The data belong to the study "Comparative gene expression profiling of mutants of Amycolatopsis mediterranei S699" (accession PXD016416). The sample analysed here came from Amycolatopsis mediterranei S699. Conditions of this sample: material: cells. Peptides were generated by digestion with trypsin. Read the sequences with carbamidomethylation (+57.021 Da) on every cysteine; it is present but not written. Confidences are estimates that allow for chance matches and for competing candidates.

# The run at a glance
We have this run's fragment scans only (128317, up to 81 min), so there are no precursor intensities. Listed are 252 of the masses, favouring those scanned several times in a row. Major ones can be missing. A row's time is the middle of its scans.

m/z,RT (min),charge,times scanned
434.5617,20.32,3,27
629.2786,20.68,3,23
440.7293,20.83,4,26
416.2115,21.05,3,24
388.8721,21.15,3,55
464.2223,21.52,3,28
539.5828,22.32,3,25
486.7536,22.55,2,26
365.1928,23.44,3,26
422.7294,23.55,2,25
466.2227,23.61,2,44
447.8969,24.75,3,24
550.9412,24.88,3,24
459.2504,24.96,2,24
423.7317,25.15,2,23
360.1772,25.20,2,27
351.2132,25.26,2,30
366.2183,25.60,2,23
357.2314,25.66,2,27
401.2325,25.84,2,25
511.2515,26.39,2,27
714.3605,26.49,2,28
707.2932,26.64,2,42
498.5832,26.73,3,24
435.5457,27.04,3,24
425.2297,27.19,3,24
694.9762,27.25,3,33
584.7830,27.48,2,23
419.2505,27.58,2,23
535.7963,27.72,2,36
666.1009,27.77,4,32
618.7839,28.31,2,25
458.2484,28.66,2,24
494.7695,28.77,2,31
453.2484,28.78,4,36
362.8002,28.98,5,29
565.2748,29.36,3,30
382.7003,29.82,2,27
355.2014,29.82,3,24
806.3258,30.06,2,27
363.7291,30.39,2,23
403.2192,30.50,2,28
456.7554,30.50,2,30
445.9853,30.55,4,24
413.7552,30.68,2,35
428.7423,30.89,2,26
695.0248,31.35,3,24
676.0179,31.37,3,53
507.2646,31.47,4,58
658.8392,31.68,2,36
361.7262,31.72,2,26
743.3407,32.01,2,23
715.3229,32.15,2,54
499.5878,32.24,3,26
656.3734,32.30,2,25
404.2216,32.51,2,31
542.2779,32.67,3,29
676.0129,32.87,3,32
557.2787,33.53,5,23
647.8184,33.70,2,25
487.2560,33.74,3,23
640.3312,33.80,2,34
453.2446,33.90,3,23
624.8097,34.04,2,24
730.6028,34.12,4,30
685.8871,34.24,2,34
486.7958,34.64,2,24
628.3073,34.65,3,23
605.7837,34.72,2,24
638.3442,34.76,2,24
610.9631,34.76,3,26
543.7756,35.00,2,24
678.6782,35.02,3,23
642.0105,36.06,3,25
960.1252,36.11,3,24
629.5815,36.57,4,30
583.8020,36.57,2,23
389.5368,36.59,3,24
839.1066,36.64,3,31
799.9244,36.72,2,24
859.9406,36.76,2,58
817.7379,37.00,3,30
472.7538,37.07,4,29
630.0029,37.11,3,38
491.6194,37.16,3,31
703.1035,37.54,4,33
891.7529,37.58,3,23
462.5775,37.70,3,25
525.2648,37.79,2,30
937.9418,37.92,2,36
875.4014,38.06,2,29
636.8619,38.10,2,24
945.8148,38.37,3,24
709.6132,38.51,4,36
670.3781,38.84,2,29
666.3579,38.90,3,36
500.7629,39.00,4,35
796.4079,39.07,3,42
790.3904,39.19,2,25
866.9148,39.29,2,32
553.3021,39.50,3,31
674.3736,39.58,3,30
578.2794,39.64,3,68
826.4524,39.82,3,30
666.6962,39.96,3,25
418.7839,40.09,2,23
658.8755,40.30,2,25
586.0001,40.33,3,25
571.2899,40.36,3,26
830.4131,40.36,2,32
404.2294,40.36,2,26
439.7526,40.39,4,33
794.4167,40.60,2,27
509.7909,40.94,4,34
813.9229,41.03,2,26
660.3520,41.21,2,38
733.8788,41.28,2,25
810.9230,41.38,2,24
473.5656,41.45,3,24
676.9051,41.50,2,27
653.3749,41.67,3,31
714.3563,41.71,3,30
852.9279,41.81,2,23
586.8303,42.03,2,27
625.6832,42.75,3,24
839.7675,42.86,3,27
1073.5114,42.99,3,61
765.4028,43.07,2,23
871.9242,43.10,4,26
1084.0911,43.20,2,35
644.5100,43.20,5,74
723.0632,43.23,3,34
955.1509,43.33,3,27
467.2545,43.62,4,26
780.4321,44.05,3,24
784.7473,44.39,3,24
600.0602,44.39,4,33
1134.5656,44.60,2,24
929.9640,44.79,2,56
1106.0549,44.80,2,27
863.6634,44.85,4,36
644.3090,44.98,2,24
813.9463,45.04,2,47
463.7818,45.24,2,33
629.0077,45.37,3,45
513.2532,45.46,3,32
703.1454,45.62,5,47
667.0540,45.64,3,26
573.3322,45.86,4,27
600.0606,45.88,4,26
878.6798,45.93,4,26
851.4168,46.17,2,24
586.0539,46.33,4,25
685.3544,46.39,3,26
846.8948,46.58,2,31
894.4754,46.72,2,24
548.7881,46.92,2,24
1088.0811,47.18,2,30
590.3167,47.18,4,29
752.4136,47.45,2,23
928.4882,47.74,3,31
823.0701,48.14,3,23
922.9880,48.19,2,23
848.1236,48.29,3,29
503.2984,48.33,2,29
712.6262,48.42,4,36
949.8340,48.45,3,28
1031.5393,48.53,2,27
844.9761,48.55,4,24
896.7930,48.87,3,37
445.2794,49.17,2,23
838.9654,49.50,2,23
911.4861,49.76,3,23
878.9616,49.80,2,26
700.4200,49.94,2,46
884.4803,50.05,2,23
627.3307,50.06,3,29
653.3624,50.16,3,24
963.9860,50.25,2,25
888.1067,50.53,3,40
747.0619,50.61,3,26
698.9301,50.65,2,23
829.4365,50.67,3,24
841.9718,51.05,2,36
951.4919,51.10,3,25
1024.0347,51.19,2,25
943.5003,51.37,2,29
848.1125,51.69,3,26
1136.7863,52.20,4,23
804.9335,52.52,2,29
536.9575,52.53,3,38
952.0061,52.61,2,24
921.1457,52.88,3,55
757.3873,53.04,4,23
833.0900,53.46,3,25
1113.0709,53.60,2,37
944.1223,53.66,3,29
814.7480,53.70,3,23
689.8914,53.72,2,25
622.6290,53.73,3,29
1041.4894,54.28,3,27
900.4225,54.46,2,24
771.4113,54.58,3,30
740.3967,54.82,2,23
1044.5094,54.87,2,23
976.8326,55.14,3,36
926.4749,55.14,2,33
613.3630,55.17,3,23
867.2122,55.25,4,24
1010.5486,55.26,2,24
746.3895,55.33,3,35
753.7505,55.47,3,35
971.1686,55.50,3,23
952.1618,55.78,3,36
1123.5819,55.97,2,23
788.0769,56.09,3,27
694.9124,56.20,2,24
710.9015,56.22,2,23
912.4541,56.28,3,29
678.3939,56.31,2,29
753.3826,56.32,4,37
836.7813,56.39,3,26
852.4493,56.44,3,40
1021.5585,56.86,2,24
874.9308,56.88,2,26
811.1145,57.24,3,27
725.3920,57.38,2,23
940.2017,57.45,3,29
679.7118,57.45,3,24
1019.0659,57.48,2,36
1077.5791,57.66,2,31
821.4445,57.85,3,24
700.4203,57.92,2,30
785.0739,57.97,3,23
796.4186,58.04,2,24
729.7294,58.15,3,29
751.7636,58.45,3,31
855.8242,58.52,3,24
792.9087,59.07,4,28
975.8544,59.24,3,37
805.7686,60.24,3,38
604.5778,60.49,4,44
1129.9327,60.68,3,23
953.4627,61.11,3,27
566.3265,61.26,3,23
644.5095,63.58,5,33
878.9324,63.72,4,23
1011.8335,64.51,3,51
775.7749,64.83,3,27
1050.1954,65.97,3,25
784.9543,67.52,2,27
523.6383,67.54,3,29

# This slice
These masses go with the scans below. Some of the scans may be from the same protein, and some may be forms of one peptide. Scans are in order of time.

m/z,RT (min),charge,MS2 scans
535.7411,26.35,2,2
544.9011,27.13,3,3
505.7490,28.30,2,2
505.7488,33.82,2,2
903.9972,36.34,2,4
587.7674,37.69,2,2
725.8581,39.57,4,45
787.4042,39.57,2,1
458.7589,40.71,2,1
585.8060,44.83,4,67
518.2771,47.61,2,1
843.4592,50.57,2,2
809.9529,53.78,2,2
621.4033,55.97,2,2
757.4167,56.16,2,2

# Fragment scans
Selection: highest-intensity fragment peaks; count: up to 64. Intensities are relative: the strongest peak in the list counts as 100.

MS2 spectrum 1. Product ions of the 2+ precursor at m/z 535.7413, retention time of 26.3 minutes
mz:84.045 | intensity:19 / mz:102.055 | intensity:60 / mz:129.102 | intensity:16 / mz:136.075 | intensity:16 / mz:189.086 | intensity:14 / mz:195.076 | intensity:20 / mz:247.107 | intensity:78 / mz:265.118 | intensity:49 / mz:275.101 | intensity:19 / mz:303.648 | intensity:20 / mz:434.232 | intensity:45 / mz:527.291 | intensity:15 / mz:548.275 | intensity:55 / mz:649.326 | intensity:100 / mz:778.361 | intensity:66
What it could be:
* EYETNSTRA, probability 0.99
From: GTPase HflX (hflX, A0A9R0NUM6)
Fragment annotation:
84.045	Imm-E-H2O
102.055	a1
136.075	Imm-Y
189.086	internal ST
265.118	a2
275.101	b2-H2O
434.232	y4
548.275	y5
649.326	y6
778.361	y7

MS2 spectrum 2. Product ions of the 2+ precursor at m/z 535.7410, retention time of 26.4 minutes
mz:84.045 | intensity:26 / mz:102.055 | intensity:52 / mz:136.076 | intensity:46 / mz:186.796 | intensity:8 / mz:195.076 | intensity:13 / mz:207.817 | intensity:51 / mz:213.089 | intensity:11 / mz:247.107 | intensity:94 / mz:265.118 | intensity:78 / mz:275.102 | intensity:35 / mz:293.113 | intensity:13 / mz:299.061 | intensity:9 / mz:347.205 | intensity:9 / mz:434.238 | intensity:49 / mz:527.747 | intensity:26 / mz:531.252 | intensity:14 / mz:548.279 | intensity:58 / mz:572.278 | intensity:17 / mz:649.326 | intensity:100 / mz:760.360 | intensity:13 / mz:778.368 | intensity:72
The same precursor as scan 1 and at about the same time. The peaks in common include scan 1's y4, y5, y6 and y7.
What it could be:
* EYETNSTRA, probability 0.99
From: GTPase HflX (hflX, A0A9R0NUM6)
Fragment annotation:
84.045	Imm-E-H2O
102.055	a1
136.076	Imm-Y
265.118	a2
275.102	b2-H2O
293.113	b2
347.205	y3
434.238	y4
531.252	y5-NH3
548.279	y5
649.326	y6
760.360	y7-H2O
778.368	y7

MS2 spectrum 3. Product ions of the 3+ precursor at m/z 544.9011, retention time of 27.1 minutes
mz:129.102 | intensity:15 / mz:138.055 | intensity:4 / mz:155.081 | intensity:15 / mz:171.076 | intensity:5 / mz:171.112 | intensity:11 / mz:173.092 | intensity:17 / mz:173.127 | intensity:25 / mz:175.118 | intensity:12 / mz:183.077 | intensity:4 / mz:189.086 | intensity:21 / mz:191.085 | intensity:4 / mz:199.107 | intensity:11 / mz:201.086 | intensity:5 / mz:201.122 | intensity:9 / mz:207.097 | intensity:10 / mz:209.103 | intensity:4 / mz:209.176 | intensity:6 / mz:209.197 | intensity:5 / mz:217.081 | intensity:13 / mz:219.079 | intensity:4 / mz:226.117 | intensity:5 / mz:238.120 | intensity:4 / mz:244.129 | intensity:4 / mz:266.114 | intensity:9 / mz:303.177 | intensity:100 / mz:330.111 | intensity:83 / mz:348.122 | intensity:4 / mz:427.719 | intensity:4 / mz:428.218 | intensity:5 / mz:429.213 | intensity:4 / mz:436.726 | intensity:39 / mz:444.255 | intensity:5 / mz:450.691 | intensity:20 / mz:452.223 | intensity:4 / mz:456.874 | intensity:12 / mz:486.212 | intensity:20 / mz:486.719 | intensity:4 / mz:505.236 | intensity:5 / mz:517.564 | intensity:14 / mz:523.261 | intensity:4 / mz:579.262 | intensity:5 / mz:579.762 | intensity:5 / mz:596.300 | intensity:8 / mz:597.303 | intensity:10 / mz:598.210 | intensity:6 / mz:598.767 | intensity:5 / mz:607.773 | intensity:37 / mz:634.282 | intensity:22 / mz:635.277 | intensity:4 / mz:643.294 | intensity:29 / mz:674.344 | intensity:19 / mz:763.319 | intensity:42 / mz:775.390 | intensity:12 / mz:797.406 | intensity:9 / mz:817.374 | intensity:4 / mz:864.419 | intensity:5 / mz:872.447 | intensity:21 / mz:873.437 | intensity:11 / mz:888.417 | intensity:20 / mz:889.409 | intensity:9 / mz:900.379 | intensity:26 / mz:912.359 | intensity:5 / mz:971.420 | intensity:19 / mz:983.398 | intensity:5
What it could be:
* EAM(+15.99)AGSVAHEESDQR, probability 0.99
From: Transcriptional repressor NrdR (nrdR, A0A9R0NUK0)
Fragment annotation:
171.112	internal VA
173.092	a2
175.118	y1
183.077	b2-H2O
191.085	internal AM(+15.99)-CO
201.086	b2
209.103	internal AH
219.079	internal AM(+15.99)
226.117	internal GSV-H2O
244.129	internal GSV
303.177	y2
330.111	b3-H2O
348.122	b3
450.691	y7++
486.212	y8++
505.236	y4
579.262	y10++
579.762	y10++ isotope
598.767	y11-H2O++
607.773	y11++
634.282	y5
643.294	y12++
763.319	y6
900.379	y7
971.420	y8
Probable co-eluting peptide: SEPTTETPAR, 2+, precursor 544.76. Ions: b2 217.081, y4 444.255, y6 674.344, y7 775.390, y8 872.447

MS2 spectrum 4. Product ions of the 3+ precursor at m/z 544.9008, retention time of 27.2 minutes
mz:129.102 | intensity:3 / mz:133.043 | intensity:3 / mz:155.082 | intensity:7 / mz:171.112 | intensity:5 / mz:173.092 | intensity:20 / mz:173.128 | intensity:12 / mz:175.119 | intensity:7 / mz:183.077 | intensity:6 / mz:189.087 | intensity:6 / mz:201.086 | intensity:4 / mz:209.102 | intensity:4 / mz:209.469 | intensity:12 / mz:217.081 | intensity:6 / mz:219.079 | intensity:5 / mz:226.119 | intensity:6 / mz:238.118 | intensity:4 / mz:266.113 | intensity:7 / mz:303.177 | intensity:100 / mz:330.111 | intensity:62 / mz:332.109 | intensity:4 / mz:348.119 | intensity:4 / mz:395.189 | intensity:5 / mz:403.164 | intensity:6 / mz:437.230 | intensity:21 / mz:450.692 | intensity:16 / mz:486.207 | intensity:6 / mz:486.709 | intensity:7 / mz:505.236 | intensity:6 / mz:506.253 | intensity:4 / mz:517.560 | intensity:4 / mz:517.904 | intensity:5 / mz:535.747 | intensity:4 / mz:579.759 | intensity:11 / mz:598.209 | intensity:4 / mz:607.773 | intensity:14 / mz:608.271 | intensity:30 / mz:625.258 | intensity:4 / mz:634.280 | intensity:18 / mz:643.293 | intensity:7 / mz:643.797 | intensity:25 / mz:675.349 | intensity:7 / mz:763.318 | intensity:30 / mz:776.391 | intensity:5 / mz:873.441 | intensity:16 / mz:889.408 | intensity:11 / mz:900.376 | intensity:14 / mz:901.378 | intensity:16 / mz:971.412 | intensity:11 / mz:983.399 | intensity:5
Same precursor as scan 3 and at about the same time. Shared peaks include scan 3's y5, y6, y7, y7++, y8, y8++, y11++ and y12++.
What it could be:
* EAM(+15.99)AGSVAHEESDQR, probability 0.99
From: Transcriptional repressor NrdR (nrdR, A0A9R0NUK0)
Fragment annotation:
171.112	internal VA
173.092	a2
175.119	y1
183.077	b2-H2O
189.087	internal ES-CO
201.086	b2
209.102	internal AH
217.081	internal ES
219.079	internal AM(+15.99)
303.177	y2
330.111	b3-H2O
332.109	internal ESD
348.119	b3
450.692	y7++
486.207	y8++
505.236	y4
535.747	y9++
607.773	y11++
634.280	y5
643.293	y12++
763.318	y6
900.376	y7
901.378	y7 isotope
971.412	y8

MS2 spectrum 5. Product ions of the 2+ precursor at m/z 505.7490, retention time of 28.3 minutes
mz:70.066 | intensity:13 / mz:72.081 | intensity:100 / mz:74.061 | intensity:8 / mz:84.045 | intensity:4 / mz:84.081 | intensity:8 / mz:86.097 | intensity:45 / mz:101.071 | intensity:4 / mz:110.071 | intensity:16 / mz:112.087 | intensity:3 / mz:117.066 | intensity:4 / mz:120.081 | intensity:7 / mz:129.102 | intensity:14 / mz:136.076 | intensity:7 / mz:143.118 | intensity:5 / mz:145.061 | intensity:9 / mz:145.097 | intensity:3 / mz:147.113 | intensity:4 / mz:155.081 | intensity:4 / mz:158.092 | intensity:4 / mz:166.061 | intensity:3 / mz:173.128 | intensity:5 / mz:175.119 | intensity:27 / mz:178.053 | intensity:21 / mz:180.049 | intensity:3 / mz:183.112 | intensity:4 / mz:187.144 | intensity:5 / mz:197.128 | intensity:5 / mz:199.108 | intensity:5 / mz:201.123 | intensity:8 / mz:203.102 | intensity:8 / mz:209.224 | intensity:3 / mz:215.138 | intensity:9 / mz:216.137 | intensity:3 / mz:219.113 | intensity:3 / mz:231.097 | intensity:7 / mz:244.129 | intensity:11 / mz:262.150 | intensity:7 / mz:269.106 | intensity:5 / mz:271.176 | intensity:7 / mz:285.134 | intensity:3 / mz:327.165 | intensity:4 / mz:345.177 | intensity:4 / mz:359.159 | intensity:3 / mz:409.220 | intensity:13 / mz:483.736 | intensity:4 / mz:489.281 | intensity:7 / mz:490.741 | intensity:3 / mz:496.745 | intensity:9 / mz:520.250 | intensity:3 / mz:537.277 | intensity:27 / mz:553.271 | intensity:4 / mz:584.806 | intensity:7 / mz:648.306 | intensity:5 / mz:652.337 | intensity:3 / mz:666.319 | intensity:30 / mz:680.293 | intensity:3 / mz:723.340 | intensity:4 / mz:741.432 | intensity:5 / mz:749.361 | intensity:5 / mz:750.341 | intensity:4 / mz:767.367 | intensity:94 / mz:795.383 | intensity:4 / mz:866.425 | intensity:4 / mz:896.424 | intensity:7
What it could be:
* SGVTEQFSR, probability 0.99
From: Transcriptional repressor NrdR (nrdR, A0A9R0NUK0)
Fragment annotation:
72.081	Imm-V
74.061	Imm-T
84.045	Imm-E-H2O
101.071	Imm-Q
112.087	Imm-R-NH3
117.066	a2
120.081	Imm-F
145.061	b2
158.092	y1-NH3
173.128	internal VT-CO
175.119	y1
183.112	internal VT-H2O
201.123	internal VT
203.102	internal TE-CO
231.097	internal TE
244.129	b3
262.150	y2
327.165	b4-H2O
345.177	b4
409.220	y3
496.745	parent-H2O++
520.250	y4-NH3
537.277	y4
648.306	y5-H2O
666.319	y5
750.341	y6-NH3
767.367	y6

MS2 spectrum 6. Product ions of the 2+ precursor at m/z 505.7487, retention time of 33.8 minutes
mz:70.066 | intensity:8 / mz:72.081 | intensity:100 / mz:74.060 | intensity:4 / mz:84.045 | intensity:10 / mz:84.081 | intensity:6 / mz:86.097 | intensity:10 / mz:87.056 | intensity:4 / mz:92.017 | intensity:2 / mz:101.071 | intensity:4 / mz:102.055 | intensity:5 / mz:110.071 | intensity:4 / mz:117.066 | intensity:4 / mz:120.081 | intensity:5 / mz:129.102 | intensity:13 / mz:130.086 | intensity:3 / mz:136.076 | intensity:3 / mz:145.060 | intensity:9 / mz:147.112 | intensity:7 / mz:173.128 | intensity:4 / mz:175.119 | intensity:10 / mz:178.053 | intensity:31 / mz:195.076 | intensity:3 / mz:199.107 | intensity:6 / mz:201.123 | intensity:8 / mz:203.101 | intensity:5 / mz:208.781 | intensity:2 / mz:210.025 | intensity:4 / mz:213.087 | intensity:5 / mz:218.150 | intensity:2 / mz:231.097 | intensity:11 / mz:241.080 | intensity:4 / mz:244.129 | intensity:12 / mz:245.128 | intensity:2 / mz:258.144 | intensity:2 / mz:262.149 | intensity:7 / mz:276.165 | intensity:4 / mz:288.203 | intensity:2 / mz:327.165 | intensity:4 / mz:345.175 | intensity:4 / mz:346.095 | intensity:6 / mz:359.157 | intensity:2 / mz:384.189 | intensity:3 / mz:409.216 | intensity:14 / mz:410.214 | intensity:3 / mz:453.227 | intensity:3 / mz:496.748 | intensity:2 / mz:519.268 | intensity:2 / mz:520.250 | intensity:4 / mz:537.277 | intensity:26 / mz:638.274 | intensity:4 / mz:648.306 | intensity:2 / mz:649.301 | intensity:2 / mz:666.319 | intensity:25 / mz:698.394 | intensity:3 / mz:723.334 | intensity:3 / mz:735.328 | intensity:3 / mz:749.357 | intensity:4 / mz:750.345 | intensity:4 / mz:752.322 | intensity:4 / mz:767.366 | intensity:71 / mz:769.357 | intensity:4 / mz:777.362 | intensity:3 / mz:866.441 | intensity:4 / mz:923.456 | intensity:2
The same precursor as scan 5, but 6 min later. Recurring here: that scan's b3, b4, y1, y2, y3, y4, y5 and y6.
What it could be:
* SGVTEQFSR, probability 0.99
From: Transcriptional repressor NrdR (nrdR, A0A9R0NUK0)
Fragment annotation:
72.081	Imm-V
74.060	Imm-T
84.045	Imm-E-H2O
101.071	Imm-Q
102.055	Imm-E
117.066	a2
120.081	Imm-F
145.060	b2
173.128	internal VT-CO
175.119	y1
201.123	internal VT
203.101	internal TE-CO
213.087	internal TE-H2O
231.097	internal TE
244.129	b3
258.144	internal GVT
262.149	y2
327.165	b4-H2O
345.175	b4
359.157	internal TEQ
384.189	y6++
409.216	y3
453.227	y8-H2O++
496.748	parent-H2O++
519.268	y4-H2O
520.250	y4-NH3
537.277	y4
648.306	y5-H2O
666.319	y5
750.345	y6-NH3
767.366	y6
866.441	y7
923.456	y8

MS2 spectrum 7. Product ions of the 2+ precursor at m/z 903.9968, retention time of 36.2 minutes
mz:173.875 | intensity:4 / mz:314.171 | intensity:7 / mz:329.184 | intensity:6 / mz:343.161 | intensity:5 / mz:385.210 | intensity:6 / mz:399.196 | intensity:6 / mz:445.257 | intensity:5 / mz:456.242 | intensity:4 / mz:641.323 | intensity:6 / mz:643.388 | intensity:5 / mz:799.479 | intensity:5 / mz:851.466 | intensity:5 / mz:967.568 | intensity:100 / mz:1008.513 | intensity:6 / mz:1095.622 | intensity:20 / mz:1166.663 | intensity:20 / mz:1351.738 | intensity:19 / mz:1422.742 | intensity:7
What it could be:
* IEAAAGQAQPAGVVVGGGVR, probability 0.90
From: HTH type 11 transcriptional regulator (RAM_24860, A0A9R0NZI5)
Fragment annotation:
314.171	b3
343.161	internal EAAA
385.210	b4
445.257	y5
456.242	b5
641.323	b7
643.388	y7
799.479	y9
967.568	y11
1008.513	b11
1095.622	y12
1166.663	y13
1351.738	y15

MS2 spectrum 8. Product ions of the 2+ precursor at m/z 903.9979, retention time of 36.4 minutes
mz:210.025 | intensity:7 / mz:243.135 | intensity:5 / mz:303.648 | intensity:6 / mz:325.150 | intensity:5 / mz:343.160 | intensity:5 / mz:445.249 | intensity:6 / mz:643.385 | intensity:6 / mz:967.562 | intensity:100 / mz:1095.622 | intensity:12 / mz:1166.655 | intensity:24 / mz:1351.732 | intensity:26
The same precursor as scan 7 and at about the same time. Shared peaks include that scan's y5, y7, y11, y12, y13 and y15.
What it could be:
* IEAAAGQAQPAGVVVGGGVR, probability 0.90
From: HTH type 11 transcriptional regulator (RAM_24860, A0A9R0NZI5)
Fragment annotation:
243.135	b2
343.160	internal EAAA
445.249	y5
643.385	y7
967.562	y11
1095.622	y12
1166.655	y13
1351.732	y15

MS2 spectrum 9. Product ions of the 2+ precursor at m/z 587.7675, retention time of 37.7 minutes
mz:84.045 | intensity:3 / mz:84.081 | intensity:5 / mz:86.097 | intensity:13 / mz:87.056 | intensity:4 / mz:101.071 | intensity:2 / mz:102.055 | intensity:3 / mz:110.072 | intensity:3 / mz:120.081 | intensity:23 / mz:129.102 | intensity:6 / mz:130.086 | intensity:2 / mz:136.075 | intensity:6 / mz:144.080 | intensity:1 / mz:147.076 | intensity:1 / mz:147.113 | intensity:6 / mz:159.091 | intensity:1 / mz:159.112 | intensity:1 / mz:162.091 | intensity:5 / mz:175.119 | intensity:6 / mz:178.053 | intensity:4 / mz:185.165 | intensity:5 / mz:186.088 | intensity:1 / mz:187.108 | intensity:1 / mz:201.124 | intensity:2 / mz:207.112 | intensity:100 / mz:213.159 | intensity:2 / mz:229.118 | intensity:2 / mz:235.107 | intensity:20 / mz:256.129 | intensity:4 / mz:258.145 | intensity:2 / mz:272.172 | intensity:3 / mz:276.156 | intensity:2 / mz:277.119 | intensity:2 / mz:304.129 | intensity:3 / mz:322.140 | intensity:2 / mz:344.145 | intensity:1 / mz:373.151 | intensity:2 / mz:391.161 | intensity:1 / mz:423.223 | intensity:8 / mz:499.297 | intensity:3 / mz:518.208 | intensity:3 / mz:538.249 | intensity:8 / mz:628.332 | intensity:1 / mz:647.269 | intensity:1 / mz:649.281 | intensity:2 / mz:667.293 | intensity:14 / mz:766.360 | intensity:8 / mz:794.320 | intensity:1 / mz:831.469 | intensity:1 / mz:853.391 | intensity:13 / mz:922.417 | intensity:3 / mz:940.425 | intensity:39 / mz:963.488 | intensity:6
What it could be:
* SFSSVEDFEK, probability 0.99
From: Transcriptional repressor NrdR (nrdR, A0A9R0NUK0)
Fragment annotation:
84.045	Imm-E-H2O
84.081	Imm-K-NH3
102.055	Imm-E
120.081	Imm-F
129.102	y1-H2O
130.086	y1-NH3
147.113	y1
159.112	internal SV-CO
187.108	internal SV
201.124	internal VE-CO
207.112	a2
229.118	internal VE
235.107	b2
258.145	y2-H2O
276.156	y2
277.119	internal FE
304.129	b3-H2O
322.140	b3
344.145	internal VED
391.161	b4-H2O
423.223	y3
538.249	y4
649.281	y5-H2O
667.293	y5
766.360	y6
853.391	y7
922.417	y8-H2O
940.425	y8

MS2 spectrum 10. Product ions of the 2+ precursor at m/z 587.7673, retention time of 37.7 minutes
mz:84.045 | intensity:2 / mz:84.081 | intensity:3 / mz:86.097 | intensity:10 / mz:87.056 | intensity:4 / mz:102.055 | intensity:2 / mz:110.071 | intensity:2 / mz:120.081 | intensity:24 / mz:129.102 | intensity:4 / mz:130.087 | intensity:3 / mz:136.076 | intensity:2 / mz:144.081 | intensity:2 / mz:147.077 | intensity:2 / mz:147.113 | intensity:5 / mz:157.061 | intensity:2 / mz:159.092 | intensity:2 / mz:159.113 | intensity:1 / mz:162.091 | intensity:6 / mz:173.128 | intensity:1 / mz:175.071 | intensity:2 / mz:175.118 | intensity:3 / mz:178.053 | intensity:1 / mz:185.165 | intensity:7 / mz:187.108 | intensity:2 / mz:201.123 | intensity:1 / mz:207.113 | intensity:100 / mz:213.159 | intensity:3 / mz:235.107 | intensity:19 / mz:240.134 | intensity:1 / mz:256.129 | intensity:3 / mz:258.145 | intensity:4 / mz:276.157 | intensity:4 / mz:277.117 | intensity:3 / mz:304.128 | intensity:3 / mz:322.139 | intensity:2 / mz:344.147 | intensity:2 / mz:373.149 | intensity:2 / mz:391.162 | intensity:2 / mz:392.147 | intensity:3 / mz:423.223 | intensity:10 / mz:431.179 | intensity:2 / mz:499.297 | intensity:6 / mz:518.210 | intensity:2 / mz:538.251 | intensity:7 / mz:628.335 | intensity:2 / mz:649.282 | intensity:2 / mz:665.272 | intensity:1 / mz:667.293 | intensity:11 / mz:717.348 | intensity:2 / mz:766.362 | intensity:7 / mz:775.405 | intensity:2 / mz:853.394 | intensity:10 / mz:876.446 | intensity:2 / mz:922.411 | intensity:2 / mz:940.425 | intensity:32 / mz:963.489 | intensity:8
Same precursor as scan 9 and at about the same time. The peaks in common include scan 9's y1, y2, y3, y4, y5, y6, y7 and y8.
What it could be:
* SFSSVEDFEK, probability 0.99
From: Transcriptional repressor NrdR (nrdR, A0A9R0NUK0)
Fragment annotation:
84.045	Imm-E-H2O
84.081	Imm-K-NH3
102.055	Imm-E
120.081	Imm-F
129.102	y1-H2O
130.087	y1-NH3
147.077	internal SS-CO
147.113	y1
157.061	internal SS-H2O
159.113	internal SV-CO
175.071	internal SS
187.108	internal SV
207.113	a2
235.107	b2
258.145	y2-H2O
276.157	y2
277.117	internal FE
304.128	b3-H2O
322.139	b3
344.147	internal VED
391.162	b4-H2O
392.147	internal EDF
423.223	y3
431.179	internal SVED
538.251	y4
649.282	y5-H2O
667.293	y5
766.362	y6
853.394	y7
922.411	y8-H2O
940.425	y8

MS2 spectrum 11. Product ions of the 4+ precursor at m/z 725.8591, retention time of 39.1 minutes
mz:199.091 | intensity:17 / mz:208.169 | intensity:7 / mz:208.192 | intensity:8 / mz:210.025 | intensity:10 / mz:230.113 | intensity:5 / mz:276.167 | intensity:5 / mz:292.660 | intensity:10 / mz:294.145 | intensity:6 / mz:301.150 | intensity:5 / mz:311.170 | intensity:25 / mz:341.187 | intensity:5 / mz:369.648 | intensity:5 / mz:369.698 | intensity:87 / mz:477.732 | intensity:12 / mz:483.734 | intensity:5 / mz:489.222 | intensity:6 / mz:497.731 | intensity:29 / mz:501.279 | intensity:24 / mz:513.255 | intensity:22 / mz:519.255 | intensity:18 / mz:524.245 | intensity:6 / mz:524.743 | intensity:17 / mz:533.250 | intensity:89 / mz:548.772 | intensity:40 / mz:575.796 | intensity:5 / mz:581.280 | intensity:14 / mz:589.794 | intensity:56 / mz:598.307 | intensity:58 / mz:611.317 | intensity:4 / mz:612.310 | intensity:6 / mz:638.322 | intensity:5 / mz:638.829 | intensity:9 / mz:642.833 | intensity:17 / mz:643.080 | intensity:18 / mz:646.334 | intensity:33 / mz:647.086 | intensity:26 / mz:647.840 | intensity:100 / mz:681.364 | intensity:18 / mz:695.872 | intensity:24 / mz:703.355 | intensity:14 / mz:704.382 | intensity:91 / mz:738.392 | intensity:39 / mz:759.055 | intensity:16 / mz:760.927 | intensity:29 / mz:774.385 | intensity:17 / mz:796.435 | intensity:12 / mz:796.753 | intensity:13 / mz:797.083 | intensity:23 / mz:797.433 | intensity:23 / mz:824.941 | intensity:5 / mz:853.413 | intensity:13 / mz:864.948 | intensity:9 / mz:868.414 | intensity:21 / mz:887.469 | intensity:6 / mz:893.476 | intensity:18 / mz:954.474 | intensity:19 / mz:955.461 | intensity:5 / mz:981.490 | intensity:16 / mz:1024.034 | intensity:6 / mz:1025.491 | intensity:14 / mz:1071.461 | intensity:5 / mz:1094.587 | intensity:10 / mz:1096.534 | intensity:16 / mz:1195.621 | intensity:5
What it could be: no reliable match

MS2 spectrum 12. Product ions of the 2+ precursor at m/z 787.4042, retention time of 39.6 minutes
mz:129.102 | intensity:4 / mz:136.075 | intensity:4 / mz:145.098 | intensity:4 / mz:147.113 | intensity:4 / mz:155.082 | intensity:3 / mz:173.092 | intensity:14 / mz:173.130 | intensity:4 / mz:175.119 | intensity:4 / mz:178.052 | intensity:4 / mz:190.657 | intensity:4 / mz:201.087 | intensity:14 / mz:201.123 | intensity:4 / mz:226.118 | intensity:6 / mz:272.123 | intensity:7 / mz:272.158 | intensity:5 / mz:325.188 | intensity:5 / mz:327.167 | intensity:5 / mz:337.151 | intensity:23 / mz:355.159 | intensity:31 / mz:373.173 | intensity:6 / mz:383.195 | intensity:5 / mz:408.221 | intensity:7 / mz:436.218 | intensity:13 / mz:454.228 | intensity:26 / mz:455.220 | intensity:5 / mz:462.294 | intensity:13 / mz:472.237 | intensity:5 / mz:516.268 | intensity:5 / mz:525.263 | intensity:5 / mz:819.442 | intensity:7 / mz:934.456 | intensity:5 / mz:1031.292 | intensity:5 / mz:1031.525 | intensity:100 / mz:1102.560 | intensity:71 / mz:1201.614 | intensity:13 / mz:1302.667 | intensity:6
What it could be:
* EAATVAPDELDTTLK, probability 0.99
From: Arylamine N-acetyltransferase (RAM_01955, A0A9R0NQP8)
Fragment annotation:
129.102	y1-H2O
147.113	y1
173.092	a2
173.130	internal TV-CO
201.087	b2
201.123	internal TV
272.123	b3
272.158	internal ATV
355.159	b4-H2O
373.173	b4
454.228	b5-H2O
462.294	y4
472.237	b5
516.268	y9++
525.263	b6-H2O
819.442	y7
934.456	y8
1031.525	y9
1102.560	y10
1201.614	y11
1302.667	y12

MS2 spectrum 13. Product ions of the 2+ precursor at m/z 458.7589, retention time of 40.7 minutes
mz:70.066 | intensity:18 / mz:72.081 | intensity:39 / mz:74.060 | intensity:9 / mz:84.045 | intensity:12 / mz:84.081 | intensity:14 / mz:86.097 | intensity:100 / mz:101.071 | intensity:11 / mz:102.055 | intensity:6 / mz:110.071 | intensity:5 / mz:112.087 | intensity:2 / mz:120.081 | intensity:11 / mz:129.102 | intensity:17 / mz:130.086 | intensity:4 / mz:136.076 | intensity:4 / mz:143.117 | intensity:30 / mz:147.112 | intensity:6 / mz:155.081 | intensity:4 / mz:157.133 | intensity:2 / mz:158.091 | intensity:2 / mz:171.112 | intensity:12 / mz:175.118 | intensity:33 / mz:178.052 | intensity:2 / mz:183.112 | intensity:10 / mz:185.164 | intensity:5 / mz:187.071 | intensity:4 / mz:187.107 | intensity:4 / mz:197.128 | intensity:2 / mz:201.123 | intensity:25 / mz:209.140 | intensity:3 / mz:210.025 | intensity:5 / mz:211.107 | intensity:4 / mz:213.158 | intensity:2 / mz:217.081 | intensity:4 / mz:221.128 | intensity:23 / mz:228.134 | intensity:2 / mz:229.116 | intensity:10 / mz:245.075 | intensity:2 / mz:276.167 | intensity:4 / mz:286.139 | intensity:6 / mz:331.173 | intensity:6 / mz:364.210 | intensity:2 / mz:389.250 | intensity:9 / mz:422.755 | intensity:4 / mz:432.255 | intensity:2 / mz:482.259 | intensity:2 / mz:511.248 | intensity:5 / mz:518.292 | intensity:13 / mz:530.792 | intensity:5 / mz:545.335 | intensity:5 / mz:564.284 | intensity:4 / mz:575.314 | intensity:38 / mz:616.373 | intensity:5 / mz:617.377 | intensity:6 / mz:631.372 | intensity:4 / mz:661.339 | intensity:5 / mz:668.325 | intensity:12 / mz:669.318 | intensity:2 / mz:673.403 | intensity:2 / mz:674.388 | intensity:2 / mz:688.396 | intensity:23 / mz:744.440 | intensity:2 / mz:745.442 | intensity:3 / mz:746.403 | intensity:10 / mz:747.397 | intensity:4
What it could be:
* EVLGEITR, probability 0.99
From: GTPase HflX (hflX, A0A9R0NUM6)
Fragment annotation:
72.081	Imm-V
74.060	Imm-T
84.045	Imm-E-H2O
86.097	Imm-L/I
102.055	a1
112.087	Imm-R-NH3
143.117	internal LG-CO
158.091	y1-NH3
171.112	internal LG
175.118	y1
185.164	internal VL-CO
187.071	internal GE
201.123	a2
211.107	b2-H2O
213.158	internal VL
229.116	b2
276.167	y2
389.250	y3
518.292	y4
575.314	y5
688.396	y6

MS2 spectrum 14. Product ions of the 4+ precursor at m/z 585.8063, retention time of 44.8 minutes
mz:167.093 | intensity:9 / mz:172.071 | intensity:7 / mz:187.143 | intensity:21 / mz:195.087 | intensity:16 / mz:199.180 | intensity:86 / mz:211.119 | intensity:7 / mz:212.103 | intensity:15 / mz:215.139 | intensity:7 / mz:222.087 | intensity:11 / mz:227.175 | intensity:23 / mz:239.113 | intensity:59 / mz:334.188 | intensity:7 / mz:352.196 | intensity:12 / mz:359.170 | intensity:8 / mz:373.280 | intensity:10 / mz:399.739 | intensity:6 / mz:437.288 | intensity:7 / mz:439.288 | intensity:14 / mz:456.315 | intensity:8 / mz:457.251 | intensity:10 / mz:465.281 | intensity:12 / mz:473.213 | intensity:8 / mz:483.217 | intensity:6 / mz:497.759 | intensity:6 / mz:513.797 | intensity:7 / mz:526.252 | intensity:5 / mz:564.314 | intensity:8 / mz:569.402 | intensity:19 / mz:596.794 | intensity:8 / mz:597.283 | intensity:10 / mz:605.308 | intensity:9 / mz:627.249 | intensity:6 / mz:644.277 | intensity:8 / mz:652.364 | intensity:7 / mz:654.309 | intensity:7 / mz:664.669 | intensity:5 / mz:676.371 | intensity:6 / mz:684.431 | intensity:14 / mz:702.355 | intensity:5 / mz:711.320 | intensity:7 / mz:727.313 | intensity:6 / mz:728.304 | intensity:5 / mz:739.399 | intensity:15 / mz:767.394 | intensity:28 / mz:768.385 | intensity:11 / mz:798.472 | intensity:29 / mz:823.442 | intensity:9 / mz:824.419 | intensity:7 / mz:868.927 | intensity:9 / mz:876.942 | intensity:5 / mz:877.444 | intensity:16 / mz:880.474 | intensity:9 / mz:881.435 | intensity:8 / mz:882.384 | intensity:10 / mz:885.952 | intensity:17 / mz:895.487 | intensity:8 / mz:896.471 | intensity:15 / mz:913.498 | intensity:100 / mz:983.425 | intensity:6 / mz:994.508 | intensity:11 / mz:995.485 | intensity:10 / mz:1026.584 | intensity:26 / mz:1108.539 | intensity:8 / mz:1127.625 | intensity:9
What it could be: not identified

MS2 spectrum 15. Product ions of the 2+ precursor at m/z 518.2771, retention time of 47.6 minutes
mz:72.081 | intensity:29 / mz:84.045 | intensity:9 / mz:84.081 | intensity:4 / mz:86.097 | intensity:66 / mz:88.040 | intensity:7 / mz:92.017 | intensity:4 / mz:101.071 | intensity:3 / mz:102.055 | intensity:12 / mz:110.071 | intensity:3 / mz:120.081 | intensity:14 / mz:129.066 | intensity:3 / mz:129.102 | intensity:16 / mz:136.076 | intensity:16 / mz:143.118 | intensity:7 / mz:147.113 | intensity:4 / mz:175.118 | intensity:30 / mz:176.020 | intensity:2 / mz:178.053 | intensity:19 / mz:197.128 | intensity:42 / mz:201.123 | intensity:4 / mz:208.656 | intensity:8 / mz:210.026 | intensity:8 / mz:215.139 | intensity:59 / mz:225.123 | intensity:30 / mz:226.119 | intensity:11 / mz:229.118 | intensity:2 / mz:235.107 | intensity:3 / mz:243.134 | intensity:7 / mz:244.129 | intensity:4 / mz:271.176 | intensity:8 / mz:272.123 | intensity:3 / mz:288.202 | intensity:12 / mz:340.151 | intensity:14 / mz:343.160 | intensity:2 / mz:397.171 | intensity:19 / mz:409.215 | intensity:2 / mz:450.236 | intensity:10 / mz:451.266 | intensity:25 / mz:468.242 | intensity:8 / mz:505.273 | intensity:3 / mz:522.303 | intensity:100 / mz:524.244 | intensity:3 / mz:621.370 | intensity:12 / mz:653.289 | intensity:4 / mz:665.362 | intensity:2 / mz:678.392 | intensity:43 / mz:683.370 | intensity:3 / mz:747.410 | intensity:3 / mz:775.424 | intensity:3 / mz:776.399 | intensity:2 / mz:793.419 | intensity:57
What it could be:
* ELDGVAYLR, probability 0.99
From: Transcriptional repressor NrdR (nrdR, A0A9R0NUK0)
Fragment annotation:
72.081	Imm-V
84.045	Imm-E-H2O
86.097	Imm-L/I
88.040	Imm-D
102.055	a1
136.076	Imm-Y
175.118	y1
201.123	internal LD-CO
215.139	a2
225.123	b2-H2O
229.118	internal LD
235.107	internal AY
243.134	b2
271.176	y2-NH3
272.123	internal DGV
288.202	y2
340.151	b3-H2O
343.160	internal DGVA
397.171	b4-H2O
451.266	y3
505.273	y4-NH3
522.303	y4
621.370	y5
678.392	y6
776.399	y7-NH3
793.419	y7

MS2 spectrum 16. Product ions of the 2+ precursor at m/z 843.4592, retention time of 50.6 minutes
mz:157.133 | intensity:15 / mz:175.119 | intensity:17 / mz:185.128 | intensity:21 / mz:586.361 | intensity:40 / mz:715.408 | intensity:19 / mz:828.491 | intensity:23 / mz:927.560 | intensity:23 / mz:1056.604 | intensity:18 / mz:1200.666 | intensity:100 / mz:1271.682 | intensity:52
What it could be:
* LAETAGSEVLEGLIQR, probability 0.99
From: GTPase HflX (hflX, A0A9R0NUM6)
Fragment annotation:
157.133	a2
175.119	y1
185.128	b2
586.361	y5
715.408	y6
828.491	y7
927.560	y8
1056.604	y9
1200.666	y11
1271.682	y12

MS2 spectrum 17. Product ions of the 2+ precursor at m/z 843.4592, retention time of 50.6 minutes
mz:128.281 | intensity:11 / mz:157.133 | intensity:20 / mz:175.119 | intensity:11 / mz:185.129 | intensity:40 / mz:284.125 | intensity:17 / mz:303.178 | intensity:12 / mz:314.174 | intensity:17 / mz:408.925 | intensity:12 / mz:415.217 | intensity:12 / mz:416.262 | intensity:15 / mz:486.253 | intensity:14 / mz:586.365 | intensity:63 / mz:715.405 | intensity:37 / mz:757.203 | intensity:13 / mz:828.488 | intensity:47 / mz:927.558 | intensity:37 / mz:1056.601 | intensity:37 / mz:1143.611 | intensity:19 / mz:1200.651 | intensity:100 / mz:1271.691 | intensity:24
Same precursor as scan 16 and at about the same time. The peaks in common include scan 16's y1, y5, y6, y7, y8, y9, y11 and y12.
What it could be:
* LAETAGSEVLEGLIQR, probability 0.99
From: GTPase HflX (hflX, A0A9R0NUM6)
Fragment annotation:
157.133	a2
175.119	y1
185.129	b2
303.178	y2
314.174	b3
415.217	b4
416.262	y3
486.253	b5
586.365	y5
715.405	y6
828.488	y7
927.558	y8
1056.601	y9
1200.651	y11
1271.691	y12

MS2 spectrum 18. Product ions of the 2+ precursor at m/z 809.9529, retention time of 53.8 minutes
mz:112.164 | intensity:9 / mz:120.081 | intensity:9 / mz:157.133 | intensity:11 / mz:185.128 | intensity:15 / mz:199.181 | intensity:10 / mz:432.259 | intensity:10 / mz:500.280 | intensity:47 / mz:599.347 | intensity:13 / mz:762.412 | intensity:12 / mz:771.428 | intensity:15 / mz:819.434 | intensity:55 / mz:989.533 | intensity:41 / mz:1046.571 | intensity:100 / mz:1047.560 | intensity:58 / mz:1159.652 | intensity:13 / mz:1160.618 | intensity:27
What it could be:
* ALAGFLGGLGYVPVER, probability 0.99
From: 1-acyl-sn-glycerol-3-phosphate acyltransferase (RAM_05335, A0A9R0NS04)
Fragment annotation:
120.081	Imm-F
157.133	a2
185.128	b2
500.280	y4
599.347	y5
762.412	y6
819.434	y7
989.533	y9
1046.571	y10
1159.652	y11

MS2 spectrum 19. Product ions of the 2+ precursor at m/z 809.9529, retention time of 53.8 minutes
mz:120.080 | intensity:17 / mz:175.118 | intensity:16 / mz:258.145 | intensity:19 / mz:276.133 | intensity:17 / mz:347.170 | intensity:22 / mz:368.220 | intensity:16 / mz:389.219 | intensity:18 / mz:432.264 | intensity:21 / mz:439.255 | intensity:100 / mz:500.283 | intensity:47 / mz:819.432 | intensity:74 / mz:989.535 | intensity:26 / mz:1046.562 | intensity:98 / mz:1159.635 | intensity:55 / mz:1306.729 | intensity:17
Same precursor as scan 18 and at about the same time. Recurring here: scan 18's y4, y7, y9, y10 and y11.
What it could be:
* ALAGFLGGLGYVPVER, probability 0.90
From: 1-acyl-sn-glycerol-3-phosphate acyltransferase (RAM_05335, A0A9R0NS04)
Fragment annotation:
120.080	Imm-F
175.118	y1
276.133	internal AGF
389.219	internal LAGF
500.283	y4
819.432	y7
989.535	y9
1046.562	y10
1159.635	y11
1306.729	y12

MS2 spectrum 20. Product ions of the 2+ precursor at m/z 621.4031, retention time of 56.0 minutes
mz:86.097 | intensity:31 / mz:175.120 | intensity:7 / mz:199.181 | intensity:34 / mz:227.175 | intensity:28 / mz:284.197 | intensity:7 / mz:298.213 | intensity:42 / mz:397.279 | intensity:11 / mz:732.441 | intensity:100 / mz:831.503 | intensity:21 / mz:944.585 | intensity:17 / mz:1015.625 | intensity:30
What it could be:
* LLALVPYLLAR, probability 0.99
From: HTH type 11 transcriptional regulator (RAM_24860, A0A9R0NZI5)
Fragment annotation:
86.097	Imm-L/I
175.120	y1
199.181	a2
227.175	b2
284.197	internal ALV
298.213	b3
397.279	internal LALV
732.441	y6
831.503	y7
944.585	y8
1015.625	y9

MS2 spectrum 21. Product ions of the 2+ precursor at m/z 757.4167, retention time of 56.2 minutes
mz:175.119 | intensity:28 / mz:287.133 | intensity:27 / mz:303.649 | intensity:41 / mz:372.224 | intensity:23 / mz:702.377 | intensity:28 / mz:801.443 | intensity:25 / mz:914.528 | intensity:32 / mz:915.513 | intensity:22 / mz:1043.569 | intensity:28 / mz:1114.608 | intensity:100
What it could be:
* TGAGIAELVEVIADR, probability 0.99
From: GTPase HflX (hflX, A0A9R0NUM6)
Fragment annotation:
175.119	y1
287.133	b4
702.377	y6
801.443	y7
914.528	y8
1043.569	y9
1114.608	y10

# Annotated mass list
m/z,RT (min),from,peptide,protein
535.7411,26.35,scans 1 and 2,EYETNSTRA,hflX
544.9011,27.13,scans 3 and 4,EAM(+15.99)AGSVAHEESDQR,nrdR
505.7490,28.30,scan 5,SGVTEQFSR,nrdR
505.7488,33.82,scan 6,SGVTEQFSR,nrdR
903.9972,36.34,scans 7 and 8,IEAAAGQAQPAGVVVGGGVR,HTH type 11 transcriptional regulator (A0A9R0NZI5)
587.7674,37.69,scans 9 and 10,SFSSVEDFEK,nrdR
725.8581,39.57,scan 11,no label,-
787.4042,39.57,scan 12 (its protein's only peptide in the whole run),EAATVAPDELDTTLK,Arylamine N-acetyltransferase (A0A9R0NQP8) (rests on one peptide)
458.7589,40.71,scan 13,EVLGEITR,hflX
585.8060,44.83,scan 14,no label,-
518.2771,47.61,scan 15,ELDGVAYLR,nrdR
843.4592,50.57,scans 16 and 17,LAETAGSEVLEGLIQR,hflX
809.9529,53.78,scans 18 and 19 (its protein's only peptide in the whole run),ALAGFLGGLGYVPVER,1-acyl-sn-glycerol-3-phosphate acyltransferase (A0A9R0NS04) (rests on one peptide)
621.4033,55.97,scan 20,LLALVPYLLAR,HTH type 11 transcriptional regulator (A0A9R0NZI5)
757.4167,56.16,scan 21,TGAGIAELVEVIADR,hflX

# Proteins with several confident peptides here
- Scans 1, 2, 13, 16, 17 and 21: 4 peptides of GTPase HflX (hflX, A0A9R0NUM6). These scans cover residues 82-97, 357-364, 405-419 and 474-482 of its 482 residues.
- Scans 3, 4, 5, 6, 9, 10 and 15: 4 peptides of Transcriptional repressor NrdR (nrdR, A0A9R0NUK0). These scans cover residues 9-17, 72-80, 87-96 and 103-117 of its 121 residues.
- Scans 7, 8 and 20: 2 peptides of HTH type 11 transcriptional regulator (RAM_24860, A0A9R0NZI5). These scans cover residues 11-21 and 118-137 of its 326 residues.